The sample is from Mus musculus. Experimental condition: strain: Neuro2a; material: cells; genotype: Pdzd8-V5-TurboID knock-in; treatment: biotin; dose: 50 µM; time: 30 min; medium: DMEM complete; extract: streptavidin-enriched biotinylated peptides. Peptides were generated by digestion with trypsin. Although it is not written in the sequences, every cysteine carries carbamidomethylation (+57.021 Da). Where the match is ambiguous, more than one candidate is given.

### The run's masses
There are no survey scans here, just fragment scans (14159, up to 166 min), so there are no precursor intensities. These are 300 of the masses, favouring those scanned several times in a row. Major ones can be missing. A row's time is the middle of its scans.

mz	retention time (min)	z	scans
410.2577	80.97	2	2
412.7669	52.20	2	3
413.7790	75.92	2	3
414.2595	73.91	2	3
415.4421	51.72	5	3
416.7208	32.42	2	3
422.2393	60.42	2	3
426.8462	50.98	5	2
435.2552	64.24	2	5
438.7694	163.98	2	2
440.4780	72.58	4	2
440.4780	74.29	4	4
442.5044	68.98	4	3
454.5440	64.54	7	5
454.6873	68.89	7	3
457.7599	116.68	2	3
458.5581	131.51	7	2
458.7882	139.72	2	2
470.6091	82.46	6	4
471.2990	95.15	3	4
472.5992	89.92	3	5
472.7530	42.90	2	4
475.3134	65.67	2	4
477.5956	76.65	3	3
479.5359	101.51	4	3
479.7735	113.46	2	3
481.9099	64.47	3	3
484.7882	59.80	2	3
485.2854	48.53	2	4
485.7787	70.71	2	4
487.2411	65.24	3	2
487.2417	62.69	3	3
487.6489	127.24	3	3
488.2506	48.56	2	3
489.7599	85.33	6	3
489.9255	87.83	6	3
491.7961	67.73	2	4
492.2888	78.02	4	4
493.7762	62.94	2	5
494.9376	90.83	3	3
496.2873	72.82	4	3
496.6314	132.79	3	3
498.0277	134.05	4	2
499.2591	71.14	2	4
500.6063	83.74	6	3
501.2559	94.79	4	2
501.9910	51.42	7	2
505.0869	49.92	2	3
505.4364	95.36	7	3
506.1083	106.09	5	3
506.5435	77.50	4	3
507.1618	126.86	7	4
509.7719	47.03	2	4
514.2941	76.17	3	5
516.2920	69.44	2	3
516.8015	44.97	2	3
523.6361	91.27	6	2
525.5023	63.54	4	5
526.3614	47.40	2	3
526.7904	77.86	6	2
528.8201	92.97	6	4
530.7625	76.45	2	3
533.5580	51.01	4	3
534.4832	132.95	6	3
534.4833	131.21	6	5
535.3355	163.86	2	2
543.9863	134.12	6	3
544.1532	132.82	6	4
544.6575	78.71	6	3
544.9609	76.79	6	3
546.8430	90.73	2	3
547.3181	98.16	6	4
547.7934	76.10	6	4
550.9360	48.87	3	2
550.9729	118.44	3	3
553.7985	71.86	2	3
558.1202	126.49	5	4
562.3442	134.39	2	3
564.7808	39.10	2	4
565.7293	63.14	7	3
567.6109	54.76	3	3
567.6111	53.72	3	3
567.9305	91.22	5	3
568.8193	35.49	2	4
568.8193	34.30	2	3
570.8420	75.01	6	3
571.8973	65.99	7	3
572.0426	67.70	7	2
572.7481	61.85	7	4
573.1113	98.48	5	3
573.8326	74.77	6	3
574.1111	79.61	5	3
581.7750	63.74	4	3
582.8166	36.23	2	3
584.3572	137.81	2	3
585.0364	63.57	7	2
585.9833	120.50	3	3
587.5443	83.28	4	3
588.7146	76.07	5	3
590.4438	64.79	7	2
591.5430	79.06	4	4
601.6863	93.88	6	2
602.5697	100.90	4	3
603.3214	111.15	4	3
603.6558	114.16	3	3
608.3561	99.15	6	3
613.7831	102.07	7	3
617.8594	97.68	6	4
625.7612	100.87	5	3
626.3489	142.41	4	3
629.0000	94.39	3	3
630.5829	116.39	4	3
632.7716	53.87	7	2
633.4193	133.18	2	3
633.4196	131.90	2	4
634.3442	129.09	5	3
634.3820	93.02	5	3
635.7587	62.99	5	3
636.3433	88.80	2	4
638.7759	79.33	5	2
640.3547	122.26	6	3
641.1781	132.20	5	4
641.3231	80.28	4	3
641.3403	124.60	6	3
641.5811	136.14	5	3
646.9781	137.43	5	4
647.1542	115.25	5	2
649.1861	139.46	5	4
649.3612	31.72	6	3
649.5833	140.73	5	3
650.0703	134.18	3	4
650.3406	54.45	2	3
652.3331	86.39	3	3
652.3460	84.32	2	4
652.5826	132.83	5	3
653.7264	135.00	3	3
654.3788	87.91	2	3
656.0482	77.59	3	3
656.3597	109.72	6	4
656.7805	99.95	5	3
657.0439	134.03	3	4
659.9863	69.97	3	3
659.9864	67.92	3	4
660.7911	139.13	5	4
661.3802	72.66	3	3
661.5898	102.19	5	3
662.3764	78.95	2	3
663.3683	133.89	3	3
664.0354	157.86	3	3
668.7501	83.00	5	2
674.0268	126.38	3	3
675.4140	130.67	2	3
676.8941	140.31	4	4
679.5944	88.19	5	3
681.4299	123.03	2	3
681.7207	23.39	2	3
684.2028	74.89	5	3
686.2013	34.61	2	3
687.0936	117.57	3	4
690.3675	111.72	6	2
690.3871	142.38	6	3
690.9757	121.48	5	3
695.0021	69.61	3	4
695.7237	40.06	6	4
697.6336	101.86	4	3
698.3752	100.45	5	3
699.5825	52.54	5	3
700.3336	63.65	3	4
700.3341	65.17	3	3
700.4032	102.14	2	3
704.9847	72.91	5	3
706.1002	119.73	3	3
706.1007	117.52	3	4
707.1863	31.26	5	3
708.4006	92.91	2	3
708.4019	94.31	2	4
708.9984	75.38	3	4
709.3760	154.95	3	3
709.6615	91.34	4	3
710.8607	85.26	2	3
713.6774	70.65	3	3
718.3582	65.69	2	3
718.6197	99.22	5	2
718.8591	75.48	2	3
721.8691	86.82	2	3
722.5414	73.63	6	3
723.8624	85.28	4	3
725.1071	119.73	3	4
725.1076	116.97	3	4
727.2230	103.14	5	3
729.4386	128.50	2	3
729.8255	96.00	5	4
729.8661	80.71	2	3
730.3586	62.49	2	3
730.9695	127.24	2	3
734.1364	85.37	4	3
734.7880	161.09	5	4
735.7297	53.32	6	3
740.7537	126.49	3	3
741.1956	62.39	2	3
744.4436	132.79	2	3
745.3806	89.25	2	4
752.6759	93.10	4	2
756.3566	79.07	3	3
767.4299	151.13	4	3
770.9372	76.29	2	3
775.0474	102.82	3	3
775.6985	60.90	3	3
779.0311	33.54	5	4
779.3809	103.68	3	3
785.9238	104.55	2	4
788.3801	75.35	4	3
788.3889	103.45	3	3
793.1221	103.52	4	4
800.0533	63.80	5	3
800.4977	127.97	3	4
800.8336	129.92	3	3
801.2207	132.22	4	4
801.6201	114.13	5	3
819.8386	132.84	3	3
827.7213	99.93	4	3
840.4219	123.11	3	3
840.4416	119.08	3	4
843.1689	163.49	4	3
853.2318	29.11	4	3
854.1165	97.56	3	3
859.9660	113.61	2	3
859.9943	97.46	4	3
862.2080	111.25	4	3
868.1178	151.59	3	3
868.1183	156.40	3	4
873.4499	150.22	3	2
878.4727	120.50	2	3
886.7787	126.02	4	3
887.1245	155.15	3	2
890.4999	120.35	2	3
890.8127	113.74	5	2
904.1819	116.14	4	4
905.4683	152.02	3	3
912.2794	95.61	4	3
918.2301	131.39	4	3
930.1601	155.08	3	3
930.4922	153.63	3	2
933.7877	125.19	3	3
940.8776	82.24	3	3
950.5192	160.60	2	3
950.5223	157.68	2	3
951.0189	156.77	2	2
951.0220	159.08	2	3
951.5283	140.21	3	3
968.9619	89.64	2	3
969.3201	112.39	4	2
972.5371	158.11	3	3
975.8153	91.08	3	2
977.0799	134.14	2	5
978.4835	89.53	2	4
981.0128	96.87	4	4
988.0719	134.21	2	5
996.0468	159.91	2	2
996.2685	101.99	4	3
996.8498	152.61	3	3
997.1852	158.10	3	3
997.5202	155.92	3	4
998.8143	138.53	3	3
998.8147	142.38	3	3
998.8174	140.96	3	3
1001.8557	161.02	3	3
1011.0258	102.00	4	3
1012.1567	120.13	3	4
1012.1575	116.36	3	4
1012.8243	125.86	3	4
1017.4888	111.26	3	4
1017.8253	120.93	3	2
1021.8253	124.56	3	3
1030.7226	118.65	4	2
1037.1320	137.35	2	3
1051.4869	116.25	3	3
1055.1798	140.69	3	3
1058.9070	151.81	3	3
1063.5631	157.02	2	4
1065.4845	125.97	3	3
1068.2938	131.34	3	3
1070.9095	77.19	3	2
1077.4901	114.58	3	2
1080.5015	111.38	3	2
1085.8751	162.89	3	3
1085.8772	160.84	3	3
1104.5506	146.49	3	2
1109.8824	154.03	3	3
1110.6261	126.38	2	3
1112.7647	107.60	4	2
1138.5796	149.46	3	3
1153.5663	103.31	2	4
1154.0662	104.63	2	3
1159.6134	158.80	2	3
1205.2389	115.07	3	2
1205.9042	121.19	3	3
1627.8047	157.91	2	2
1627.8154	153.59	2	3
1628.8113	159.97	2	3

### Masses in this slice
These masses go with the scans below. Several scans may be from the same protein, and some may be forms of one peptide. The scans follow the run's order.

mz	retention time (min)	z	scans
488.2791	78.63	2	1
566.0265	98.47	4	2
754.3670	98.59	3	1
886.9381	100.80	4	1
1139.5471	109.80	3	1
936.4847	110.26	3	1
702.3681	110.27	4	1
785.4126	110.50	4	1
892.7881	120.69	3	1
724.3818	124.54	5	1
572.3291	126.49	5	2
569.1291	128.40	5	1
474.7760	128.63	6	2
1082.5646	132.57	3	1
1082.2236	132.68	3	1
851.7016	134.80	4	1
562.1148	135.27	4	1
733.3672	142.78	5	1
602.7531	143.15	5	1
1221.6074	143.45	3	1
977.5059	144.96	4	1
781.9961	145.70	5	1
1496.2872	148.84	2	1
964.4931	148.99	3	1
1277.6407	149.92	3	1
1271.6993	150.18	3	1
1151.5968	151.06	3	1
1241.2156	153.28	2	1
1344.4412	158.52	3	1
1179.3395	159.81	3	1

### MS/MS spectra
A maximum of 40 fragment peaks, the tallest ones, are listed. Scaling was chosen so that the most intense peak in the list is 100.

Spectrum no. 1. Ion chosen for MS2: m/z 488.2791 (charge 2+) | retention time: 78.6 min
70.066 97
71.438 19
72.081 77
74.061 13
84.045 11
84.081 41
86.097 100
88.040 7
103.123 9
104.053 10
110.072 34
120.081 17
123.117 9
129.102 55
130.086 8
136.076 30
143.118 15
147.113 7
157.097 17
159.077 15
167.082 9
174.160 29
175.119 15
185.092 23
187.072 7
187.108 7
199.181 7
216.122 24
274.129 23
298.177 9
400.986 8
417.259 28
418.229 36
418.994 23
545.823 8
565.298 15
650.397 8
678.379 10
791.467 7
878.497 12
Matches:
  PSILFPSSK (high)
From: ATP synthase F(0) complex subunit a (Mtatp6, P00848)
Peak identities:
70.066: imm. P
84.081: imm. K-NH3
86.097: imm. L/I
120.081: imm. F
129.102: y1-H2O
130.086: y1-NH3
147.113: y1
157.097: a2
167.082: b2-H2O
185.092: b2
298.177: b3
418.229: y4
565.298: y5
678.379: y6
791.467: y7
878.497: y8

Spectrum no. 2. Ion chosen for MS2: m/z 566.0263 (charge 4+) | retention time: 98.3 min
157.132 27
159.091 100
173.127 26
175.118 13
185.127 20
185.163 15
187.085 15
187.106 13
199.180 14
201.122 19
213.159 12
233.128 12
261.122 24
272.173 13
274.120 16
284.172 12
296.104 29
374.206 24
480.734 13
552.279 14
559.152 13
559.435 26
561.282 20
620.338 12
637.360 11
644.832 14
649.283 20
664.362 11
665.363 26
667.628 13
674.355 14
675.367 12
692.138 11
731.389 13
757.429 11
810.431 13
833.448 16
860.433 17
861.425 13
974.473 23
Matches:
  KYPYLWLCYNGEIYNHK (high)
From: Asparagine synthetase [glutamine-hydrolyzing] (Asns, Q61024)
Peak identities:
159.091: imm. W
284.172: y2
374.206: int(PYL)
552.279: b4
561.282: y4
649.283: y10(2+)
665.363: b5
674.355: y5
833.448: b6-H2O
860.433: y7
974.473: y8

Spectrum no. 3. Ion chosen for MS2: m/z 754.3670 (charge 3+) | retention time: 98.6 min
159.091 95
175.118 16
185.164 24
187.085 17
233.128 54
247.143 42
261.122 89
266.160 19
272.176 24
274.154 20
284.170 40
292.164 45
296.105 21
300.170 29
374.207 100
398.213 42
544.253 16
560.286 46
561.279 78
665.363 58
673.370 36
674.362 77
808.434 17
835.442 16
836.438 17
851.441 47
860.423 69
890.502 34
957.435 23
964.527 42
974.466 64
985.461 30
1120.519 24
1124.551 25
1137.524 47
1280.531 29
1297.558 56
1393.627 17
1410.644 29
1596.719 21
The same neutral mass as scan 2, in a different charge state and at about the same time. The peaks in common include that scan's b5, y2, y4, y5, y7 and y8.
Matches:
  KYPYLWLCYNGEIYNHK (high)
From: Asparagine synthetase [glutamine-hydrolyzing] (Asns, Q61024)
Peak identities:
159.091: imm. W
233.128: int(YP-CO)
261.122: int(YP)
266.160: y2-H2O
272.176: int(LW-CO)
274.154: b2-H2O
284.170: y2
292.164: b2
300.170: int(LW)
374.207: int(PYL)
398.213: y3
544.253: y4-NH3
560.286: int(PYLW)
561.279: y4
665.363: b5
673.370: int(PYLWL)
674.362: y5
851.441: b6
860.423: y7
957.435: y8-NH3
964.527: b7
974.466: y8
985.461: y15(2+)
1124.551: b8
1137.524: y9
1280.531: y10-NH3
1297.558: y10
1393.627: y11-NH3
1410.644: y11
1596.719: y12

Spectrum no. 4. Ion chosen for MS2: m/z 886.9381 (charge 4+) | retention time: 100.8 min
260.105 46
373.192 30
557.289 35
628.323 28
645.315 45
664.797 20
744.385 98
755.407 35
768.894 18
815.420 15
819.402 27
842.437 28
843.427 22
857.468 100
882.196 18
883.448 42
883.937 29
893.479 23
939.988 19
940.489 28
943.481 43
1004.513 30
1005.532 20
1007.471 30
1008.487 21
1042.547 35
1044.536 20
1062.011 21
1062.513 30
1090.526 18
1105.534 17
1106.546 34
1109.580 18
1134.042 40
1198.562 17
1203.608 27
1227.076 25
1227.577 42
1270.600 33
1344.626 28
Matches:
  KNTDSVVIFSGEGSDELTQGYIYFHKAPSPEK via the M+1 peak (high)
From: Asparagine synthetase [glutamine-hydrolyzing] (Asns, Q61024)
Peak identities:
557.289: y5
628.323: y6
645.315: b6
744.385: b7
768.894: y13(2+)
857.468: b8
882.196: parent-H2O(4+)
883.448: y15(2+)
893.479: y8
939.988: y16(2+)
940.489: y16(2+) iso1
1004.513: y17(2+)
1062.011: y18(2+)
1062.513: y18(2+) iso1
1105.534: y19(2+)
1134.042: y20(2+)
1198.562: y21(2+)
1203.608: y10
1227.076: y22(2+)
1227.577: y22(2+) iso1
1270.600: y23(2+)

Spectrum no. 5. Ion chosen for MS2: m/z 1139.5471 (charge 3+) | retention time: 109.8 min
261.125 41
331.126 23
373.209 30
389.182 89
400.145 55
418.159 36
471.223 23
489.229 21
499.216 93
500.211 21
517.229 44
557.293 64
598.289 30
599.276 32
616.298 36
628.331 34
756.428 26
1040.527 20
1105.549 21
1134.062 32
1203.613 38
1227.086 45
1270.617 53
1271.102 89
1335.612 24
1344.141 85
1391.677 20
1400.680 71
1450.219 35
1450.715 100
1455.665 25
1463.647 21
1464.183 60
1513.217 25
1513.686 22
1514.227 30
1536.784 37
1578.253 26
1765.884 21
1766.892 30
Matches:
  NTDSVVIFSGEGSDELTQGYIYFHKAPSPEK via the M+1 peak (high)
From: Asparagine synthetase [glutamine-hydrolyzing] (Asns, Q61024)
Peak identities:
331.126: b3
373.209: y3
400.145: b4-H2O
418.159: b4
489.229: a5
499.216: b5-H2O
517.229: b5
557.293: y5
598.289: b6-H2O
599.276: b6-NH3
616.298: b6
628.331: y6
756.428: y7
1105.549: y19(2+)
1134.062: y20(2+)
1203.613: y10
1227.086: y22(2+)
1270.617: y23(2+)
1335.612: y24-NH3(2+)
1344.141: y24(2+)
1391.677: y25-H2O(2+)
1400.680: y25(2+)
1450.219: y26(2+)
1450.715: y26(2+) iso1
1513.217: b28-H2O(2+)
1536.784: y13
1765.884: y15
1766.892: y15 iso1

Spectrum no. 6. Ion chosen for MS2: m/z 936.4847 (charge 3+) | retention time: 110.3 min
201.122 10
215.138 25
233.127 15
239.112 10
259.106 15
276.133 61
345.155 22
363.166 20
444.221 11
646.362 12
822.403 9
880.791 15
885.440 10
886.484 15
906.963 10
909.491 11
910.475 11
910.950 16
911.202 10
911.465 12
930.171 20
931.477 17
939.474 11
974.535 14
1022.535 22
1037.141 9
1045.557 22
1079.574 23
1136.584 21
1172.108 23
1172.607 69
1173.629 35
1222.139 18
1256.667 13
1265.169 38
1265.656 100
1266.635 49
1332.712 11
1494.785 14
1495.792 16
Matches:
  FQSVADLCLYLYSAKAQVTGQSARK via the M+3 peak (fairly high)
From: Glycine--tRNA ligase (Gars1, Q9CZD3)
Peak identities:
201.122: int(VT)
259.106: b2-NH3
276.133: b2
345.155: b3-H2O
363.166: b3
444.221: b4-H2O
646.362: y6
906.963: b16-H2O(2+)
974.535: y9
1022.535: y18(2+)
1045.557: y10
1136.584: y20(2+)
1172.108: y21(2+)
1172.607: b21(2+)
1256.667: y23-NH3(2+)
1265.169: y23(2+)
1494.785: y14
1495.792: y14 iso1

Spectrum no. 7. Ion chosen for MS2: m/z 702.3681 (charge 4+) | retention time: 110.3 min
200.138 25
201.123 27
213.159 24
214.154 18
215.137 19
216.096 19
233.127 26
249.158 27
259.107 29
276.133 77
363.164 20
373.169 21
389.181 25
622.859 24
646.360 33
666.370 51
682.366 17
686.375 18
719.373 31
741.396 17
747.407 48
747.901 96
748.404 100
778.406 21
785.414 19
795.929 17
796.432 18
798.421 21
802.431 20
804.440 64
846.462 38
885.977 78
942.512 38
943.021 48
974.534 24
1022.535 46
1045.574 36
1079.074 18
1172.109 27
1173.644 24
Matches:
  FQSVADLCLYLYSAKAQVTGQSARK via the M+2 peak (high)
From: Glycine--tRNA ligase (Gars1, Q9CZD3)
Peak identities:
200.138: int(AK)
201.123: int(VT)
216.096: int(QS)
259.107: b2-NH3
276.133: b2
363.164: b3
373.169: int(SVAD)
622.859: y12(2+)
646.360: y6
666.370: y13(2+)
747.407: y7
747.901: y14(2+)
748.404: y14(2+) iso1
795.929: y15-NH3(2+)
796.432: y15-NH3(2+) iso1
804.440: y15(2+)
885.977: y16(2+)
942.512: y17(2+)
943.021: y17(2+) iso1
974.534: y9
1022.535: y18(2+)
1045.574: y10
1079.074: y19(2+)
1172.109: y21(2+)

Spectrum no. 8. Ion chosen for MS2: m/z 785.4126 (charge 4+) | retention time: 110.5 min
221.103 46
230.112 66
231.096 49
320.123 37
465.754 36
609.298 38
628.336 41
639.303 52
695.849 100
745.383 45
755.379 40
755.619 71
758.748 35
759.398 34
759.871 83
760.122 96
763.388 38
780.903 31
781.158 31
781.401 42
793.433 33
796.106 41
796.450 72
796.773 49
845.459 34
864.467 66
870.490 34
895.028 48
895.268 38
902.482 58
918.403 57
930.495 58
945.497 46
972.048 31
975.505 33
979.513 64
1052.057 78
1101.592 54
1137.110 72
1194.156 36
Matches:
  AMTEDGFLAVCSEAKGLVSLKHSTTPFLK via the M+1 peak (fairly high)
From: Asparagine synthetase [glutamine-hydrolyzing] (Asns, Q61024)
Peak identities:
320.123: int(DGF)
465.754: y8(2+)
780.903: parent-NH3(4+)
781.158: parent-NH3(4+) iso1
793.433: y7
796.106: y22(3+)
902.482: y25(3+)
918.403: b9-H2O
930.495: y8
945.497: y26(3+)
972.048: y18(2+)
1052.057: y19(2+)
1101.592: y20(2+)
1137.110: y21(2+)

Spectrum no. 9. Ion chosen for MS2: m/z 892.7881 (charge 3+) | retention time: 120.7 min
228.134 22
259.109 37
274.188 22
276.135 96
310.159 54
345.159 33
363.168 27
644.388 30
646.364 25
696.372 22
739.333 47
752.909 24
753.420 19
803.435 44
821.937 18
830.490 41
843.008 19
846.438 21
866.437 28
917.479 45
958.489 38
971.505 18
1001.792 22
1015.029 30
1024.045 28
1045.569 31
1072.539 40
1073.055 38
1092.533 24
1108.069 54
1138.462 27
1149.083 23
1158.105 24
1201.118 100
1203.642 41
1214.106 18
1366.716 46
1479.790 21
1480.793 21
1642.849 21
Matches:
  FQSVADLCLYLYSAKAQVTGQSAR (high)
From: Glycine--tRNA ligase (Gars1, Q9CZD3)
Peak identities:
228.134: int(QV)
259.109: b2-NH3
276.135: b2
310.159: y6(2+)
345.159: b3-H2O
363.168: b3
821.937: y15(2+)
846.438: y8
917.479: y9
958.489: y17(2+)
1015.029: y18(2+)
1045.569: y10
1072.539: y19(2+)
1108.069: y20(2+)
1149.083: y21-NH3(2+)
1201.118: y22(2+)
1203.642: y12
1366.716: y13
1479.790: y14
1480.793: y14 iso1
1642.849: y15

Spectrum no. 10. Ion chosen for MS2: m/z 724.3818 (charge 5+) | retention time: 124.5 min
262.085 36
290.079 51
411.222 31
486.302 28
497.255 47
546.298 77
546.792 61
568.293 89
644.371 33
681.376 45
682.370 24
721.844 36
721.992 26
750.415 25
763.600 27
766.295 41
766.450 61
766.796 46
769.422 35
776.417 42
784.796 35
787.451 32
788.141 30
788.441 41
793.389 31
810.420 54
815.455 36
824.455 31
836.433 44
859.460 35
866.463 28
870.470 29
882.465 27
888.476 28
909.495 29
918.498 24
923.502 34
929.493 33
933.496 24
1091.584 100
Matches:
  CEFQDAYVLLSEKKISSVQSIVPALEIANAHR via the M+2 peak (low)
  CEFQDAYVLLSEKKISSVQ(deam)SIVPALEIANAHR via the M+1 peak (very low)
  CEFQ(deam)DAYVLLSEKKISSVQSIVPALEIANAHR via the M+1 peak (very low)
From: 60 kDa heat shock protein, mitochondrial (Hspd1, P63038), if the peptide is right
Peak identities for the first candidate:
262.085: a2
290.079: b2
411.222: int(PALE)
497.255: y4
546.298: y10(2+)
568.293: y5
681.376: y6
793.389: y7-NH3
810.420: y7
923.502: y8
1091.584: y10

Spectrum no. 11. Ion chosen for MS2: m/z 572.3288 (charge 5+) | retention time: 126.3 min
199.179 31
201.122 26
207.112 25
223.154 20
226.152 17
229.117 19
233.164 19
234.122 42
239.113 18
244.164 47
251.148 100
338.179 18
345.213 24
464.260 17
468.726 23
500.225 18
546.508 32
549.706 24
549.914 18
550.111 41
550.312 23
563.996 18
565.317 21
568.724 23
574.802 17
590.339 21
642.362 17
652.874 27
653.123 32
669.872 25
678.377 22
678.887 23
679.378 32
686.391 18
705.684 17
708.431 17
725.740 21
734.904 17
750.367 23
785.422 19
Matches:
  LHSFQHWLVKLIIKQM(ox)MLIHTPK (low)
  LHSFQHWLVKLIIKQMM(ox)LIHTPK (low)
From: ATP synthase F(0) complex subunit a (Mtatp6, P00848)
Peak identities for the first candidate:
223.154: a2
226.152: y2-H2O
234.122: b4-H2O(2+)
239.113: int(HT)
244.164: y2
251.148: b2
338.179: b3
345.213: y3
464.260: y4-H2O
468.726: b7(2+)
500.225: int(HSFQ)
549.706: y22(5+)
568.724: parent-H2O(5+)
574.802: b9(2+)
669.872: y11-NH3(2+)
678.377: y11(2+)
686.391: b11-H2O(2+)
708.431: y6
750.367: b6

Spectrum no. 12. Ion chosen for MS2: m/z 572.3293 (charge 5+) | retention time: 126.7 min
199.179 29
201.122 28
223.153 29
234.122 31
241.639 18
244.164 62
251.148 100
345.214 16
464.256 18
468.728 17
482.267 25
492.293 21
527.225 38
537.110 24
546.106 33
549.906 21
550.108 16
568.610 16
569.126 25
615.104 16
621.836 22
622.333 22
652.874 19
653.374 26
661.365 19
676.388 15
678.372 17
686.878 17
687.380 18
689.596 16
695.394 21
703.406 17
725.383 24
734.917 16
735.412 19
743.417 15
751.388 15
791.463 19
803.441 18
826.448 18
Matches:
  LHSFQHWLVKLIIKQM(ox)MLIHTPK (low)
  LHSFQHWLVKLIIKQMM(ox)LIHTPK (low)
From: ATP synthase F(0) complex subunit a (Mtatp6, P00848)
Peak identities for the first candidate:
223.153: a2
234.122: b4-H2O(2+)
241.639: y4(2+)
244.164: y2
251.148: b2
345.214: y3
464.256: y4-H2O
468.728: b7(2+)
482.267: y4
621.836: y10(2+)
622.333: y10(2+) iso1
678.372: y11(2+)
686.878: b11-NH3(2+)
687.380: b11-NH3(2+) iso1
695.394: b11(2+)
734.917: y12(2+)
743.417: b12-NH3(2+)
791.463: y13(2+)

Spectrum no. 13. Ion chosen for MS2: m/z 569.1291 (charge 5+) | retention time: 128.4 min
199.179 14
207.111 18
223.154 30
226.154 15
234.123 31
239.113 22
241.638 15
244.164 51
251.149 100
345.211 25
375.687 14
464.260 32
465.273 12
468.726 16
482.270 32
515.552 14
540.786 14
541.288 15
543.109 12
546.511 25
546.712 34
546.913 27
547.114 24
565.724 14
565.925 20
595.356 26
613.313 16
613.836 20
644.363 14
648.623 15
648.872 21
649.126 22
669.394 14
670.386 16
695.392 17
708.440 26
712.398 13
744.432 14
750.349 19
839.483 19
Matches:
  LHSFQHWLVKLIIKQMMLIHTPK (high)
From: ATP synthase F(0) complex subunit a (Mtatp6, P00848)
Peak identities:
223.154: a2
226.154: y2-H2O
234.123: b4-H2O(2+)
239.113: int(HT)
241.638: y4(2+)
244.164: y2
251.149: b2
345.211: y3
375.687: b6(2+)
464.260: y4-H2O
468.726: b7(2+)
482.270: y4
540.786: y9-H2O(2+)
541.288: y9-NH3(2+)
546.511: y22(5+)
546.712: y22(5+) iso1
546.913: y22(5+) iso2
547.114: y22(5+) iso3
565.724: parent-NH3(5+)
565.925: parent-NH3(5+) iso1
595.356: y5
613.313: b5
613.836: y10(2+)
670.386: y11(2+)
695.392: b11(2+)
708.440: y6
839.483: y7

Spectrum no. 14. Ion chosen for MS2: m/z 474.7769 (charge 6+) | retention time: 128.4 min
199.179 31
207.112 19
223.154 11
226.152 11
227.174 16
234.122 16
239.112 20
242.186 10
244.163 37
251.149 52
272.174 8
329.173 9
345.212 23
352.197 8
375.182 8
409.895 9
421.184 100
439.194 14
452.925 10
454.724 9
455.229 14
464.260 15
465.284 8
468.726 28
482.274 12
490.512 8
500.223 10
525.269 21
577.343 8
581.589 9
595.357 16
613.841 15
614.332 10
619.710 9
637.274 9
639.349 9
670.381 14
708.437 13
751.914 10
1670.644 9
Matches:
  LHSFQHWLVKLIIKQMMLIHTPK via the M+2 peak (fairly high)
From: ATP synthase F(0) complex subunit a (Mtatp6, P00848)
Peak identities:
199.179: int(LI-CO)
223.154: a2
226.152: y2-H2O
227.174: int(LI)
234.122: b4-H2O(2+)
239.112: int(HT)
242.186: int(KL)
244.163: y2
251.149: b2
345.212: y3
352.197: int(IHT)
464.260: y4-H2O
465.284: int(LIHT)
468.726: b7(2+)
482.274: y4
500.223: int(HSFQ)
525.269: b8(2+)
577.343: y5-H2O
595.357: y5
613.841: y10(2+)
670.381: y11(2+)
708.437: y6

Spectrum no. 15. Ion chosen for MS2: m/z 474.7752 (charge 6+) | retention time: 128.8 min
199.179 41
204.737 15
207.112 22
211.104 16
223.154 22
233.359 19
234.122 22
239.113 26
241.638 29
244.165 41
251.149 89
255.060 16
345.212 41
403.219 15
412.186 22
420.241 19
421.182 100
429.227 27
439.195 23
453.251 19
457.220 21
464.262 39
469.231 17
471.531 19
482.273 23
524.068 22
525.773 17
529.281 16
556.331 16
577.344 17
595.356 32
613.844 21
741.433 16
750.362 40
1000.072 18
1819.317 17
Matches:
  LHSFQHWLVKLIIKQMMLIHTPK via the M+2 peak (fairly high)
From: ATP synthase F(0) complex subunit a (Mtatp6, P00848)
Peak identities:
223.154: a2
234.122: b4-H2O(2+)
239.113: int(HT)
241.638: y4(2+)
244.165: y2
251.149: b2
345.212: y3
420.241: y7(2+)
464.262: y4-H2O
482.273: y4
577.344: y5-H2O
595.356: y5
613.844: y10(2+)
750.362: b6

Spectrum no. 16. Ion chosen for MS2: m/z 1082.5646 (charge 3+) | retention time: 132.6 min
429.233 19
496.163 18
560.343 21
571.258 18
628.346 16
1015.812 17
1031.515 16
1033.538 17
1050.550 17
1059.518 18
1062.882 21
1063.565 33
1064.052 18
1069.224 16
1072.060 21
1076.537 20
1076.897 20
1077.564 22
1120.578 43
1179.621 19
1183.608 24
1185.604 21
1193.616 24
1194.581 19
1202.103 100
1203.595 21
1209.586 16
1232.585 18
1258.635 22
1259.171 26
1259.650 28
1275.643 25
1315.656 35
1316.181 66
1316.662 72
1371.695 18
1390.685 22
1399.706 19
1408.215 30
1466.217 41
Matches:
  LSLDGQNIYNACCTLRIDFSKLTSLNVK via the M+2 peak (medium)
  LSLDGQN(deam)IYNACCTLRIDFSKLTSLNVK via the M+1 peak (very low)
From: Polypyrimidine tract-binding protein 1 (Ptbp1, P17225)
Peak identities for the first candidate:
429.233: b4
560.343: y5
1063.565: y18(2+)
1120.578: y19(2+)
1193.616: y20-NH3(2+)
1202.103: y20(2+)
1258.635: y21(2+)
1315.656: y22(2+)
1399.706: y24-NH3(2+)
1408.215: y24(2+)

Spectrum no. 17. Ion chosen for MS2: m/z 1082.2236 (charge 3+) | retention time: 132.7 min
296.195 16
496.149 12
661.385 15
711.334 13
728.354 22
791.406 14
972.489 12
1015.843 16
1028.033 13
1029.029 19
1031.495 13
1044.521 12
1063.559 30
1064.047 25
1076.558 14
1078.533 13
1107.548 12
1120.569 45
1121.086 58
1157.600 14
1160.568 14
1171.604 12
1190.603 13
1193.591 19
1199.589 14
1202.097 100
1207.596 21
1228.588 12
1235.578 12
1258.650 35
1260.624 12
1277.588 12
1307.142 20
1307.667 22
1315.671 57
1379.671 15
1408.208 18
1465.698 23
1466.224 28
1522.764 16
Matches:
  LSLDGQNIYNACCTLRIDFSKLTSLNVK via the M+1 peak (fairly high)
From: Polypyrimidine tract-binding protein 1 (Ptbp1, P17225)
Peak identities:
296.195: b3-H2O
661.385: y6
711.334: b7-NH3
728.354: b7
1028.033: y17(2+)
1063.559: y18(2+)
1120.569: y19(2+)
1193.591: y20-NH3(2+)
1202.097: y20(2+)
1235.578: b21(2+)
1258.650: y21(2+)
1307.142: y22-NH3(2+)
1315.671: y22(2+)
1408.208: y24(2+)

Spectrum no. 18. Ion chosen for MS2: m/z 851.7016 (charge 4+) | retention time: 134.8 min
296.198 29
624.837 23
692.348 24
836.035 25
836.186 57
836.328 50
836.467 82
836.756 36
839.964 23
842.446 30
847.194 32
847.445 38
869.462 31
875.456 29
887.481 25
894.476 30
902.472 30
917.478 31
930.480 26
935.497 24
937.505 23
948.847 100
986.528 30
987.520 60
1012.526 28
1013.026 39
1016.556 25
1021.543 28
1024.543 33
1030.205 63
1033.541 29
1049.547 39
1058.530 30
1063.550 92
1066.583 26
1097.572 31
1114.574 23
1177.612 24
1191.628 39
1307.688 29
Matches:
  DTYGVRPLFKAMTEDGFLAVCSEAKGLVSLK via the M+1 peak (fairly high)
From: Asparagine synthetase [glutamine-hydrolyzing] (Asns, Q61024)
Peak identities:
624.837: b11(2+)
692.348: b6
839.964: y16(2+)
847.194: parent-NH3(4+)
847.445: parent-NH3(4+) iso1
902.472: b8
1012.526: y19(2+)
1013.026: y19(2+) iso1
1021.543: a9
1049.547: b9
1097.572: b20-H2O(2+)
1177.612: y22(2+)
1191.628: y11
1307.688: y24(2+)

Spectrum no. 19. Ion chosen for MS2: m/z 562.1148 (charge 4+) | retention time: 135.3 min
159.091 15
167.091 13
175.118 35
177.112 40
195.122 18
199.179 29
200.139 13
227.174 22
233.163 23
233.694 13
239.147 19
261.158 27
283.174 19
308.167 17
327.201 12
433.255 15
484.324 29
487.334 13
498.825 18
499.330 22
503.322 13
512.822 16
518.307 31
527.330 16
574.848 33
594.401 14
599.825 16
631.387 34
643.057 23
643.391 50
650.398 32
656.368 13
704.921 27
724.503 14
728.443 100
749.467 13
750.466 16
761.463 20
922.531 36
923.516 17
Matches:
  KKILLQLFLLLGHPFPVIR (high)
From: Tubulin-specific chaperone D (Tbcd, Q8BYA0)
Peak identities:
175.118: y1
433.255: y7(2+)
484.324: y4
518.307: y9(2+)
574.848: y10(2+)
631.387: y5
704.921: y12(2+)
724.503: b6
728.443: y6
761.463: y13(2+)
922.531: y8

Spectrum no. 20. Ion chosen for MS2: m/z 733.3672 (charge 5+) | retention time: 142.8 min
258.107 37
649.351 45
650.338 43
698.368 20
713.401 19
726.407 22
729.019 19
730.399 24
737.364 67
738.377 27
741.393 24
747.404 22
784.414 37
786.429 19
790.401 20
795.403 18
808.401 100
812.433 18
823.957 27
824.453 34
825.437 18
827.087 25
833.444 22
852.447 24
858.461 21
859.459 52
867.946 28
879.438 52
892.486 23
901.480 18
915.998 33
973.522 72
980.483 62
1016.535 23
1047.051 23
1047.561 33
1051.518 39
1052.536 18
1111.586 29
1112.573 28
Matches:
  EIVRDIKEKLCYVALDFENEM(ox)ATAASSSSLEK (fairly high)
From: Actin, alpha cardiac muscle 1 (Actc1, P68033) (or a close relative)
Peak identities:
649.351: b16(3+)
650.338: y6
698.368: b17(3+)
726.407: b6
737.364: y7
741.393: b18(3+)
790.401: y8-H2O
808.401: y8
823.957: b13(2+)
824.453: b13(2+) iso1
859.459: b14(2+)
879.438: y9
915.998: b15(2+)
973.522: b16(2+)
980.483: y10
1047.051: b17(2+)
1047.561: b17(2+) iso1
1051.518: y11
1111.586: b18(2+)

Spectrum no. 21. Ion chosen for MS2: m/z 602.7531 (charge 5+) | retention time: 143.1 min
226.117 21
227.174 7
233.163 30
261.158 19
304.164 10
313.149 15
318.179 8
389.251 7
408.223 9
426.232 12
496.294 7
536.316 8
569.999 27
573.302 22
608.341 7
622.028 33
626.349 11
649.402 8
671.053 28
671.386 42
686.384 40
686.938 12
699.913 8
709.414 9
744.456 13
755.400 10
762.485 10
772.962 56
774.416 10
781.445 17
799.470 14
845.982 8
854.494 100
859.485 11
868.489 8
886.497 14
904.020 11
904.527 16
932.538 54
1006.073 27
Matches:
  VTPQSLFILFGVYGDVQRVKILFNKK (high)
From: Polypyrimidine tract-binding protein 1 (Ptbp1, P17225)
Peak identities:
226.117: int(PQ)
227.174: int(IL)
233.163: int(LF-CO)
261.158: int(LF)
304.164: int(FGV)
313.149: int(PQS)
318.179: int(LFG)
389.251: y3
408.223: b4-H2O
426.232: b4
536.316: y4
569.999: y14(3+)
573.302: int(PQSLF)
608.341: b6-H2O
622.028: y16(3+)
626.349: b6
649.402: y5
671.053: y17(3+)
671.386: y17(3+) iso1
686.384: int(PQSLFI)
686.938: y11(2+)
744.456: y12(2+)
755.400: b7-H2O
762.485: y6
772.962: y13(2+)
845.982: y14-NH3(2+)
854.494: y14(2+)
868.489: b8-H2O
886.497: b8
904.020: y15(2+)
904.527: y15(2+) iso1
932.538: y16(2+)
1006.073: y17(2+)

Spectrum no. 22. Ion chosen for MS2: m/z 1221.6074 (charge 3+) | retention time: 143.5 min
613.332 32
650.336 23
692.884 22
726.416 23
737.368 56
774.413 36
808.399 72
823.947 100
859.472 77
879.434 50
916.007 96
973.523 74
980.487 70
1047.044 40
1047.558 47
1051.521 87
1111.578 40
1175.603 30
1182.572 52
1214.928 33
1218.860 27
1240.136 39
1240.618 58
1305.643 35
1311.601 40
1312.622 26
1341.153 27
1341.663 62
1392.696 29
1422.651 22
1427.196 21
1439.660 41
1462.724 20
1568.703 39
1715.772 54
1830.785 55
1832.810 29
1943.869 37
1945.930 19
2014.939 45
The same neutral mass as scan 20, at another charge. Shared peaks include scan 20's b17(2+), b18(2+), y6, y7, y8, y9, y10 and y11.
Matches:
  EIVRDIKEKLCYVALDFENEM(ox)ATAASSSSLEK (high)
From: Actin, alpha cardiac muscle 1 (Actc1, P68033) (or a close relative)
Peak identities:
613.332: b5
650.336: y6
692.884: b11(2+)
726.416: b6
737.368: y7
774.413: b12(2+)
808.399: y8
823.947: b13(2+)
859.472: b14(2+)
879.434: y9
916.007: b15(2+)
973.523: b16(2+)
980.487: y10
1047.044: b17(2+)
1051.521: y11
1111.578: b18(2+)
1392.696: b23(2+)
1832.810: y17

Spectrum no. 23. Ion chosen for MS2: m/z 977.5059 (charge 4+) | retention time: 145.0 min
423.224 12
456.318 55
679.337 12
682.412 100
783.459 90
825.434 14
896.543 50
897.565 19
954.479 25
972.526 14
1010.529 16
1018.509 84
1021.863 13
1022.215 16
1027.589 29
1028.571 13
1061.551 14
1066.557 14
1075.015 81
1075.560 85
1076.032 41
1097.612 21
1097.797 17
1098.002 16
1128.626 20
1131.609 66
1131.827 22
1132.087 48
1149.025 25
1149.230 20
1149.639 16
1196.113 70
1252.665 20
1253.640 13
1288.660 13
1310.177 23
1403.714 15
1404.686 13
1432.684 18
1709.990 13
Matches:
  NNIIQAWRQHFIQEEQILEIDCTMLTPEPVLK (fairly high)
From: Glycine--tRNA ligase (Gars1, Q9CZD3)
Peak identities:
423.224: int(PEPV)
456.318: y4
679.337: b16(3+)
682.412: y6
783.459: y7
825.434: b13(2+)
896.543: y8
954.479: b15(2+)
1018.509: b16(2+)
1027.589: y9
1128.626: y10
1196.113: b19(2+)
1252.665: b20(2+)
1288.660: y11
1310.177: b21(2+)

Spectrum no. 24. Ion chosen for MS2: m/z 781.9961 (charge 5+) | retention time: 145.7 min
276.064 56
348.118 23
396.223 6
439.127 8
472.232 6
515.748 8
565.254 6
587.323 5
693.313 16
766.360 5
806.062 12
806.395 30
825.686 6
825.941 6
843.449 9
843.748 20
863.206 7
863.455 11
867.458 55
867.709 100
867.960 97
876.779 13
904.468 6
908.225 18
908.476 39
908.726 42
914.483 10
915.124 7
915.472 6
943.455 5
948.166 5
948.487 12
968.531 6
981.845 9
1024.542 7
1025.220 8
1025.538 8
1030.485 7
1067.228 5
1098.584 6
Matches:
  DCYPAVQKTTLVIMERLQQVLQMESHIQSTSDR via the M+1 peak (fairly high)
From: Importin subunit beta-1 (Kpnb1, P70168)
Peak identities:
276.064: b2
396.223: int(PAVQ)
439.127: b3
472.232: y8(2+)
515.748: y9(2+)
565.254: y5
693.313: y6
766.360: y13(2+)
806.062: y20(3+)
806.395: y7
843.748: y21(3+)
876.779: y22(3+)
914.483: y23(3+)
943.455: y8
948.166: y24(3+)
981.845: y25(3+)
1024.542: y26(3+)
1030.485: y9
1067.228: y27(3+)

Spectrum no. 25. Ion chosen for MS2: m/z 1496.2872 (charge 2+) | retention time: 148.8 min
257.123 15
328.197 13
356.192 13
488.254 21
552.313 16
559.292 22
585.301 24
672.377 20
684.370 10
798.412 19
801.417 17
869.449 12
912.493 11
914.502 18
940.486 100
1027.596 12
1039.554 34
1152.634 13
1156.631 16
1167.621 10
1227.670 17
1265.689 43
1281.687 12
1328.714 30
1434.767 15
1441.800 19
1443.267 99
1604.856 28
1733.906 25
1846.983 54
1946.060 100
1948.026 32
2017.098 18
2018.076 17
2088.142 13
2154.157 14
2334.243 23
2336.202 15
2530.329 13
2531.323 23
Matches:
  IGVGAPVYM(ox)AAVLEYLTAEILELAGNAAR (fairly high)
From: Core histone macro-H2A.1 (Macroh2a1, Q9QZQ8)
Peak identities:
257.123: int(NAA)
356.192: int(LAGN)
488.254: y5
559.292: y6
672.377: y7
801.417: y8
914.502: y9
1027.596: y10
1156.631: y11
1227.670: y12
1328.714: y13
1441.800: y14
1604.856: y15
1733.906: y16
1846.983: y17
1946.060: y18
2017.098: y19
2088.142: y20
2334.243: y22-CH4SO

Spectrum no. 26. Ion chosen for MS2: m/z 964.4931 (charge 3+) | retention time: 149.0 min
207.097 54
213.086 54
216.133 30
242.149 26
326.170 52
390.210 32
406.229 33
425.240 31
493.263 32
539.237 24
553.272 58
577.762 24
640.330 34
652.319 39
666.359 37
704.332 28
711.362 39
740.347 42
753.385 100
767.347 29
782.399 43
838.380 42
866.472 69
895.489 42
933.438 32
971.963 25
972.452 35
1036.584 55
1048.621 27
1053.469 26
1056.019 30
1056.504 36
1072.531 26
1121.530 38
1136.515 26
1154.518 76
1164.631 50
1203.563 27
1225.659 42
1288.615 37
Matches:
  IMFETFNVPAMYVAIQAVLSLYASGR (fairly high)
From: Actin, alpha cardiac muscle 1 (Actc1, P68033) (or a close relative)
Peak identities:
390.210: y4
553.272: y5
666.359: y6
753.385: y7
866.472: y8
1036.584: y10
1164.631: y11

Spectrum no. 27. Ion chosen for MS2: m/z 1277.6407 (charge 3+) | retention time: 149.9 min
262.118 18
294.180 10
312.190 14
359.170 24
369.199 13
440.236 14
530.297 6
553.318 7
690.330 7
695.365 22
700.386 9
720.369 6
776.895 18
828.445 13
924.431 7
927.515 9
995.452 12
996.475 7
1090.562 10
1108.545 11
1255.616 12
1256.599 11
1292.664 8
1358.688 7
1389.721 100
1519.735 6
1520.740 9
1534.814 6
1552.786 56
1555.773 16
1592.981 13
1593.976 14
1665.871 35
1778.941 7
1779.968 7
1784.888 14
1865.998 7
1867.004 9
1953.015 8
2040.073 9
Matches:
  NFPITFACYAALFCLSSSIIYPTTYVQFLAHGR via the M+2 peak (high)
From: Myeloid-associated differentiation marker (Myadm, O35682)
Peak identities:
262.118: b2
294.180: int(PIT-H2O)
312.190: int(PIT)
359.170: b3
369.199: y3
440.236: y4
530.297: int(PITFA)
553.318: y5
690.330: int(PITFAC)
695.365: y12(2+)
700.386: y6
720.369: b6
776.895: y13(2+)
828.445: y7
927.515: y8
1292.664: y11
1389.721: y12
1519.735: y26(2+)
1552.786: y13
1665.871: y14
1778.941: y15
1865.998: y16
1867.004: y16 iso1
1953.015: y17

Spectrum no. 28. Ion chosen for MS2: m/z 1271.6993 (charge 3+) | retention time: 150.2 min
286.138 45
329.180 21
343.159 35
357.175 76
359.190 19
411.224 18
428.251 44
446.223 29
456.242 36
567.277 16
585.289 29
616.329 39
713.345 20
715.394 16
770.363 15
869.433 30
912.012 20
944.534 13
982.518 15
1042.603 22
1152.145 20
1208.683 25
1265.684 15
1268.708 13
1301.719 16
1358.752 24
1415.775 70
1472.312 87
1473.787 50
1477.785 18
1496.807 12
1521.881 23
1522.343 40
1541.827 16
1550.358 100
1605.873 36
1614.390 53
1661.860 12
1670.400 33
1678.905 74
Matches:
  LGDAVEQGVINNSVLGYFIGRIYLYLTKVGISPDK via the M+1 peak (high)
From: Glycine--tRNA ligase (Gars1, Q9CZD3)
Peak identities:
286.138: b3
329.180: a4
343.159: int(GDAV)
357.175: b4
359.190: y3
428.251: a5
446.223: y4
456.242: b5
567.277: b6-H2O
585.289: b6
616.329: y6
713.345: b7
715.394: y7
770.363: b8
869.433: b9
912.012: y16(2+)
944.534: y9
982.518: b10
1152.145: y20(2+)
1208.683: y21(2+)
1265.684: parent-NH3(3+)
1301.719: y23(2+)
1358.752: y24(2+)
1415.775: y25(2+)
1472.312: y26(2+)
1541.827: y28-NH3(2+)
1550.358: y28(2+)
1605.873: y29-NH3(2+)
1614.390: y29(2+)
1670.400: y30-NH3(2+)
1678.905: y30(2+)

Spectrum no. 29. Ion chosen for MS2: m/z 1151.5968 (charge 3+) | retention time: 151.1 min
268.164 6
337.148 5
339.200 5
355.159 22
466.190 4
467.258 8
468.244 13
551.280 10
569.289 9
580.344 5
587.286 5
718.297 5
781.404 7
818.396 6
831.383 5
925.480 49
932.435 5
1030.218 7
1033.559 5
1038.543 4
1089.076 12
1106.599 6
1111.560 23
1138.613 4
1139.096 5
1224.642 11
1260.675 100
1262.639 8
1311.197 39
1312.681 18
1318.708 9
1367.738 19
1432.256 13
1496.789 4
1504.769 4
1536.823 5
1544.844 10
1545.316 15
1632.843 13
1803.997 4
Matches:
  AYEPQELTPFVTAISSALVIAAVFDRNVNCR via the M+1 peak (fairly high)
From: Tubulin-specific chaperone D (Tbcd, Q8BYA0)
Peak identities:
337.148: int(EPQ-H2O)
355.159: int(EPQ)
468.244: int(PQEL)
569.289: int(PQELT)
718.297: b6
818.396: y6
831.383: b7
932.435: b8
1030.218: y28(3+)
1038.543: y19(2+)
1089.076: y20(2+)
1138.613: y21(2+)
1260.675: y23(2+)
1311.197: y24(2+)
1367.738: y25(2+)
1432.256: y26(2+)

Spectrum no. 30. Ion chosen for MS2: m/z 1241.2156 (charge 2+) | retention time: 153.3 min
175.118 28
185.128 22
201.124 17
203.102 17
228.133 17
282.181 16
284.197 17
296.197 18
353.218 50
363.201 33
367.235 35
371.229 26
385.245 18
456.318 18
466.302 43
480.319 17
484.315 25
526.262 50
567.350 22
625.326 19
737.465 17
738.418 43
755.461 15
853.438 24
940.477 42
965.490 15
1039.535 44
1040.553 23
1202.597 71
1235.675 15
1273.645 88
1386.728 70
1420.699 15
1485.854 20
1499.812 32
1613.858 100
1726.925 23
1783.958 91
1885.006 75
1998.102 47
Matches:
  LAVSILTGINLLAYVSDLVYSTR (fairly high)
From: Myeloid-associated differentiation marker (Myadm, O35682)
Peak identities:
175.118: y1
185.128: b2
201.124: int(SI)
228.133: int(IN)
284.197: b3
353.218: b4-H2O
363.201: y3
371.229: b4
385.245: int(ILTG)
456.318: a5
466.302: b5-H2O
484.315: b5
526.262: y4
625.326: y5
737.465: b8-H2O
738.418: y6
755.461: b8
853.438: y7
940.477: y8
1039.535: y9
1202.597: y10
1273.645: y11
1386.728: y12
1499.812: y13
1613.858: y14
1726.925: y15
1783.958: y16
1885.006: y17
1998.102: y18

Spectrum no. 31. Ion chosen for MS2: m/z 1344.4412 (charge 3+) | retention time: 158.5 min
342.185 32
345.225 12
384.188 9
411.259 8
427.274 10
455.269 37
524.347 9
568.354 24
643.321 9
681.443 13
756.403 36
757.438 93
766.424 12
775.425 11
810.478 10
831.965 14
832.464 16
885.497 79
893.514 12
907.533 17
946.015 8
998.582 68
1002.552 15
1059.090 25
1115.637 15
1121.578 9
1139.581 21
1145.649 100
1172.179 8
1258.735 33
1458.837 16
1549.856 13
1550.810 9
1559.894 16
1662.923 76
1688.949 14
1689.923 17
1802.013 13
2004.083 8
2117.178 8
Matches:
  SSLAHFLPQGTPISLIPMLIIIETISLFIQPMALAVR (fairly high)
From: ATP synthase F(0) complex subunit a (Mtatp6, P00848)
Peak identities:
342.185: int(IPM)
345.225: y3
384.188: int(PQGT)
411.259: int(PISL)
455.269: int(LIPM)
524.347: int(PISLI)
568.354: int(PMLII)
643.321: b6
756.403: b7
757.438: y7
766.424: b15-H2O(2+)
775.425: b15(2+)
831.965: b16(2+)
832.464: b16(2+) iso1
885.497: y8
946.015: b18(2+)
998.582: y9
1002.552: b19(2+)
1059.090: b20(2+)
1115.637: b21(2+)
1121.578: b11-H2O
1139.581: b11
1145.649: y10
1172.179: b22(2+)
1258.735: y11
1458.837: y13
1549.856: b15
1559.894: y14
1662.923: b16
1688.949: y15
1802.013: y16
2004.083: b19
2117.178: b20

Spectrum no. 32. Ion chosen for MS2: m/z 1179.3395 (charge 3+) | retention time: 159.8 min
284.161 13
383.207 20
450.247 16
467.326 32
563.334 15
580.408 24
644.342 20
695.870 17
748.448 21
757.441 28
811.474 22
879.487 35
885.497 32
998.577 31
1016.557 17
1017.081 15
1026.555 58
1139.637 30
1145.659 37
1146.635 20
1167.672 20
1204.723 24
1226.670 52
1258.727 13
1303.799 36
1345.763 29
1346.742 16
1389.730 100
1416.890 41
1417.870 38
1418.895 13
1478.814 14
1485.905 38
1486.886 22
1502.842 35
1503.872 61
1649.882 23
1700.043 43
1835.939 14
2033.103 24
Compared with scan 31, this peptide measures about 495.31 Da lighter. Shared peaks include scan 31's y7, y8, y9, y10 and y11.
Matches:
  FLPQGTPISLIPMLIIIETISLFIQPMALAVR (fairly high)
From: ATP synthase F(0) complex subunit a (Mtatp6, P00848)
Peak identities:
644.342: b6
757.441: y7
885.497: y8
998.577: y9
1145.659: y10
1167.672: b11
1258.727: y11
1345.763: y12

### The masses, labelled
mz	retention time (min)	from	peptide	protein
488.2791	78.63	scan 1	PSILFPSSK	Mtatp6
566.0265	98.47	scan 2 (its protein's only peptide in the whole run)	KYPYLWLCYNGEIYNHK	Asns (rests on one peptide)
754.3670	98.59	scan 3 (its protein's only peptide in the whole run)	KYPYLWLCYNGEIYNHK	Asns (rests on one peptide)
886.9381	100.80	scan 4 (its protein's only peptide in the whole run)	KNTDSVVIFSGEGSDELTQGYIYFHKAPSPEK via the M+1 peak	Asns (rests on one peptide)
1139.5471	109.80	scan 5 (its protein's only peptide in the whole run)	NTDSVVIFSGEGSDELTQGYIYFHKAPSPEK via the M+1 peak	Asns (rests on one peptide)
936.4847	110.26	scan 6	FQSVADLCLYLYSAKAQVTGQSARK via the M+3 peak	Gars1
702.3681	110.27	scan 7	FQSVADLCLYLYSAKAQVTGQSARK via the M+2 peak	Gars1
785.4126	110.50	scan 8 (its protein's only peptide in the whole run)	AMTEDGFLAVCSEAKGLVSLKHSTTPFLK via the M+1 peak	Asns (rests on one peptide)
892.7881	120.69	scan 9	FQSVADLCLYLYSAKAQVTGQSAR	Gars1
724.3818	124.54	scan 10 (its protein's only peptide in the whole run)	CEFQDAYVLLSEKKISSVQSIVPALEIANAHR via the M+2 peak (only a guess)	Hspd1, if the peptide is right (rests on one peptide)
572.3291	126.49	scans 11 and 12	LHSFQHWLVKLIIKQM(ox)MLIHTPK (site uncertain)	Mtatp6
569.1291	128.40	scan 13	LHSFQHWLVKLIIKQMMLIHTPK	Mtatp6
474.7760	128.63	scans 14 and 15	LHSFQHWLVKLIIKQMMLIHTPK via the M+2 peak	Mtatp6
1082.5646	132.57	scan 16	LSLDGQNIYNACCTLRIDFSKLTSLNVK via the M+2 peak (uncertain)	Ptbp1
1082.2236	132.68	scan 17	LSLDGQNIYNACCTLRIDFSKLTSLNVK via the M+1 peak	Ptbp1
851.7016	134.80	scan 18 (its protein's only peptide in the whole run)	DTYGVRPLFKAMTEDGFLAVCSEAKGLVSLK via the M+1 peak	Asns (rests on one peptide)
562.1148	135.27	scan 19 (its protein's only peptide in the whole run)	KKILLQLFLLLGHPFPVIR	Tbcd (rests on one peptide)
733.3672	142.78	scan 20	EIVRDIKEKLCYVALDFENEM(ox)ATAASSSSLEK	Actc1 (or a close relative)
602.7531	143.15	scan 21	VTPQSLFILFGVYGDVQRVKILFNKK	Ptbp1
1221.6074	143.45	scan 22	EIVRDIKEKLCYVALDFENEM(ox)ATAASSSSLEK	Actc1 (or a close relative)
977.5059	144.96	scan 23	NNIIQAWRQHFIQEEQILEIDCTMLTPEPVLK	Gars1
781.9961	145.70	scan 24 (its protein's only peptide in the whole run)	DCYPAVQKTTLVIMERLQQVLQMESHIQSTSDR via the M+1 peak	Kpnb1 (rests on one peptide)
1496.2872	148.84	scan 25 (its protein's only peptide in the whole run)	IGVGAPVYM(ox)AAVLEYLTAEILELAGNAAR	Macroh2a1 (rests on one peptide)
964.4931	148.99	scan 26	IMFETFNVPAMYVAIQAVLSLYASGR	Actc1 (or a close relative)
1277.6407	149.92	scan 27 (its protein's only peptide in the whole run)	NFPITFACYAALFCLSSSIIYPTTYVQFLAHGR via the M+2 peak	Myadm (rests on one peptide)
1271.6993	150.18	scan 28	LGDAVEQGVINNSVLGYFIGRIYLYLTKVGISPDK via the M+1 peak	Gars1
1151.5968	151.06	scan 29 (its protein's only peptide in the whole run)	AYEPQELTPFVTAISSALVIAAVFDRNVNCR via the M+1 peak	Tbcd (rests on one peptide)
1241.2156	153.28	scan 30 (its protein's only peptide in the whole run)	LAVSILTGINLLAYVSDLVYSTR	Myadm (rests on one peptide)
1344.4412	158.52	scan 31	SSLAHFLPQGTPISLIPMLIIIETISLFIQPMALAVR	Mtatp6
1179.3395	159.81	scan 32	FLPQGTPISLIPMLIIIETISLFIQPMALAVR	Mtatp6

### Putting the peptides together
- Scans 1, 11, 12, 13, 14, 15, 31 and 32: 4 peptides of ATP synthase F(0) complex subunit a (Mtatp6, P00848). These scans cover residues 27-35, 42-64 and 123-159 of its 226 residues.
- Scans 2, 3, 4, 5, 8 and 18: 5 peptides of Asparagine synthetase [glutamine-hydrolyzing] (Asns, Q61024). These scans cover residues 66-82, 138-176 and 354-385 of its 561 residues.
- Scans 6, 7, 9, 23 and 28: 4 peptides of Glycine--tRNA ligase (Gars1, Q9CZD3). These scans cover residues 149-180, 355-379 and 382-416 of its 729 residues.
- Scans 16, 17 and 21: 2 peptides of Polypyrimidine tract-binding protein 1 (Ptbp1, P17225). These scans cover residues 238-265 and 373-398 of its 555 residues.
- Scans 19 and 29: 2 peptides of Tubulin-specific chaperone D (Tbcd, Q8BYA0). These scans cover residues 479-509 and 1110-1128 of its 1196 residues.
- Scans 20, 22 and 26: 2 peptides of Actin, alpha cardiac muscle 1 (Actc1, P68033). These scans cover residues 124-149 and 209-240 of its 377 residues. Each could also come from a close relative.
- Scans 27 and 30: 2 peptides of Myeloid-associated differentiation marker (Myadm, O35682). These scans cover residues 94-126 and 292-314 of its 320 residues.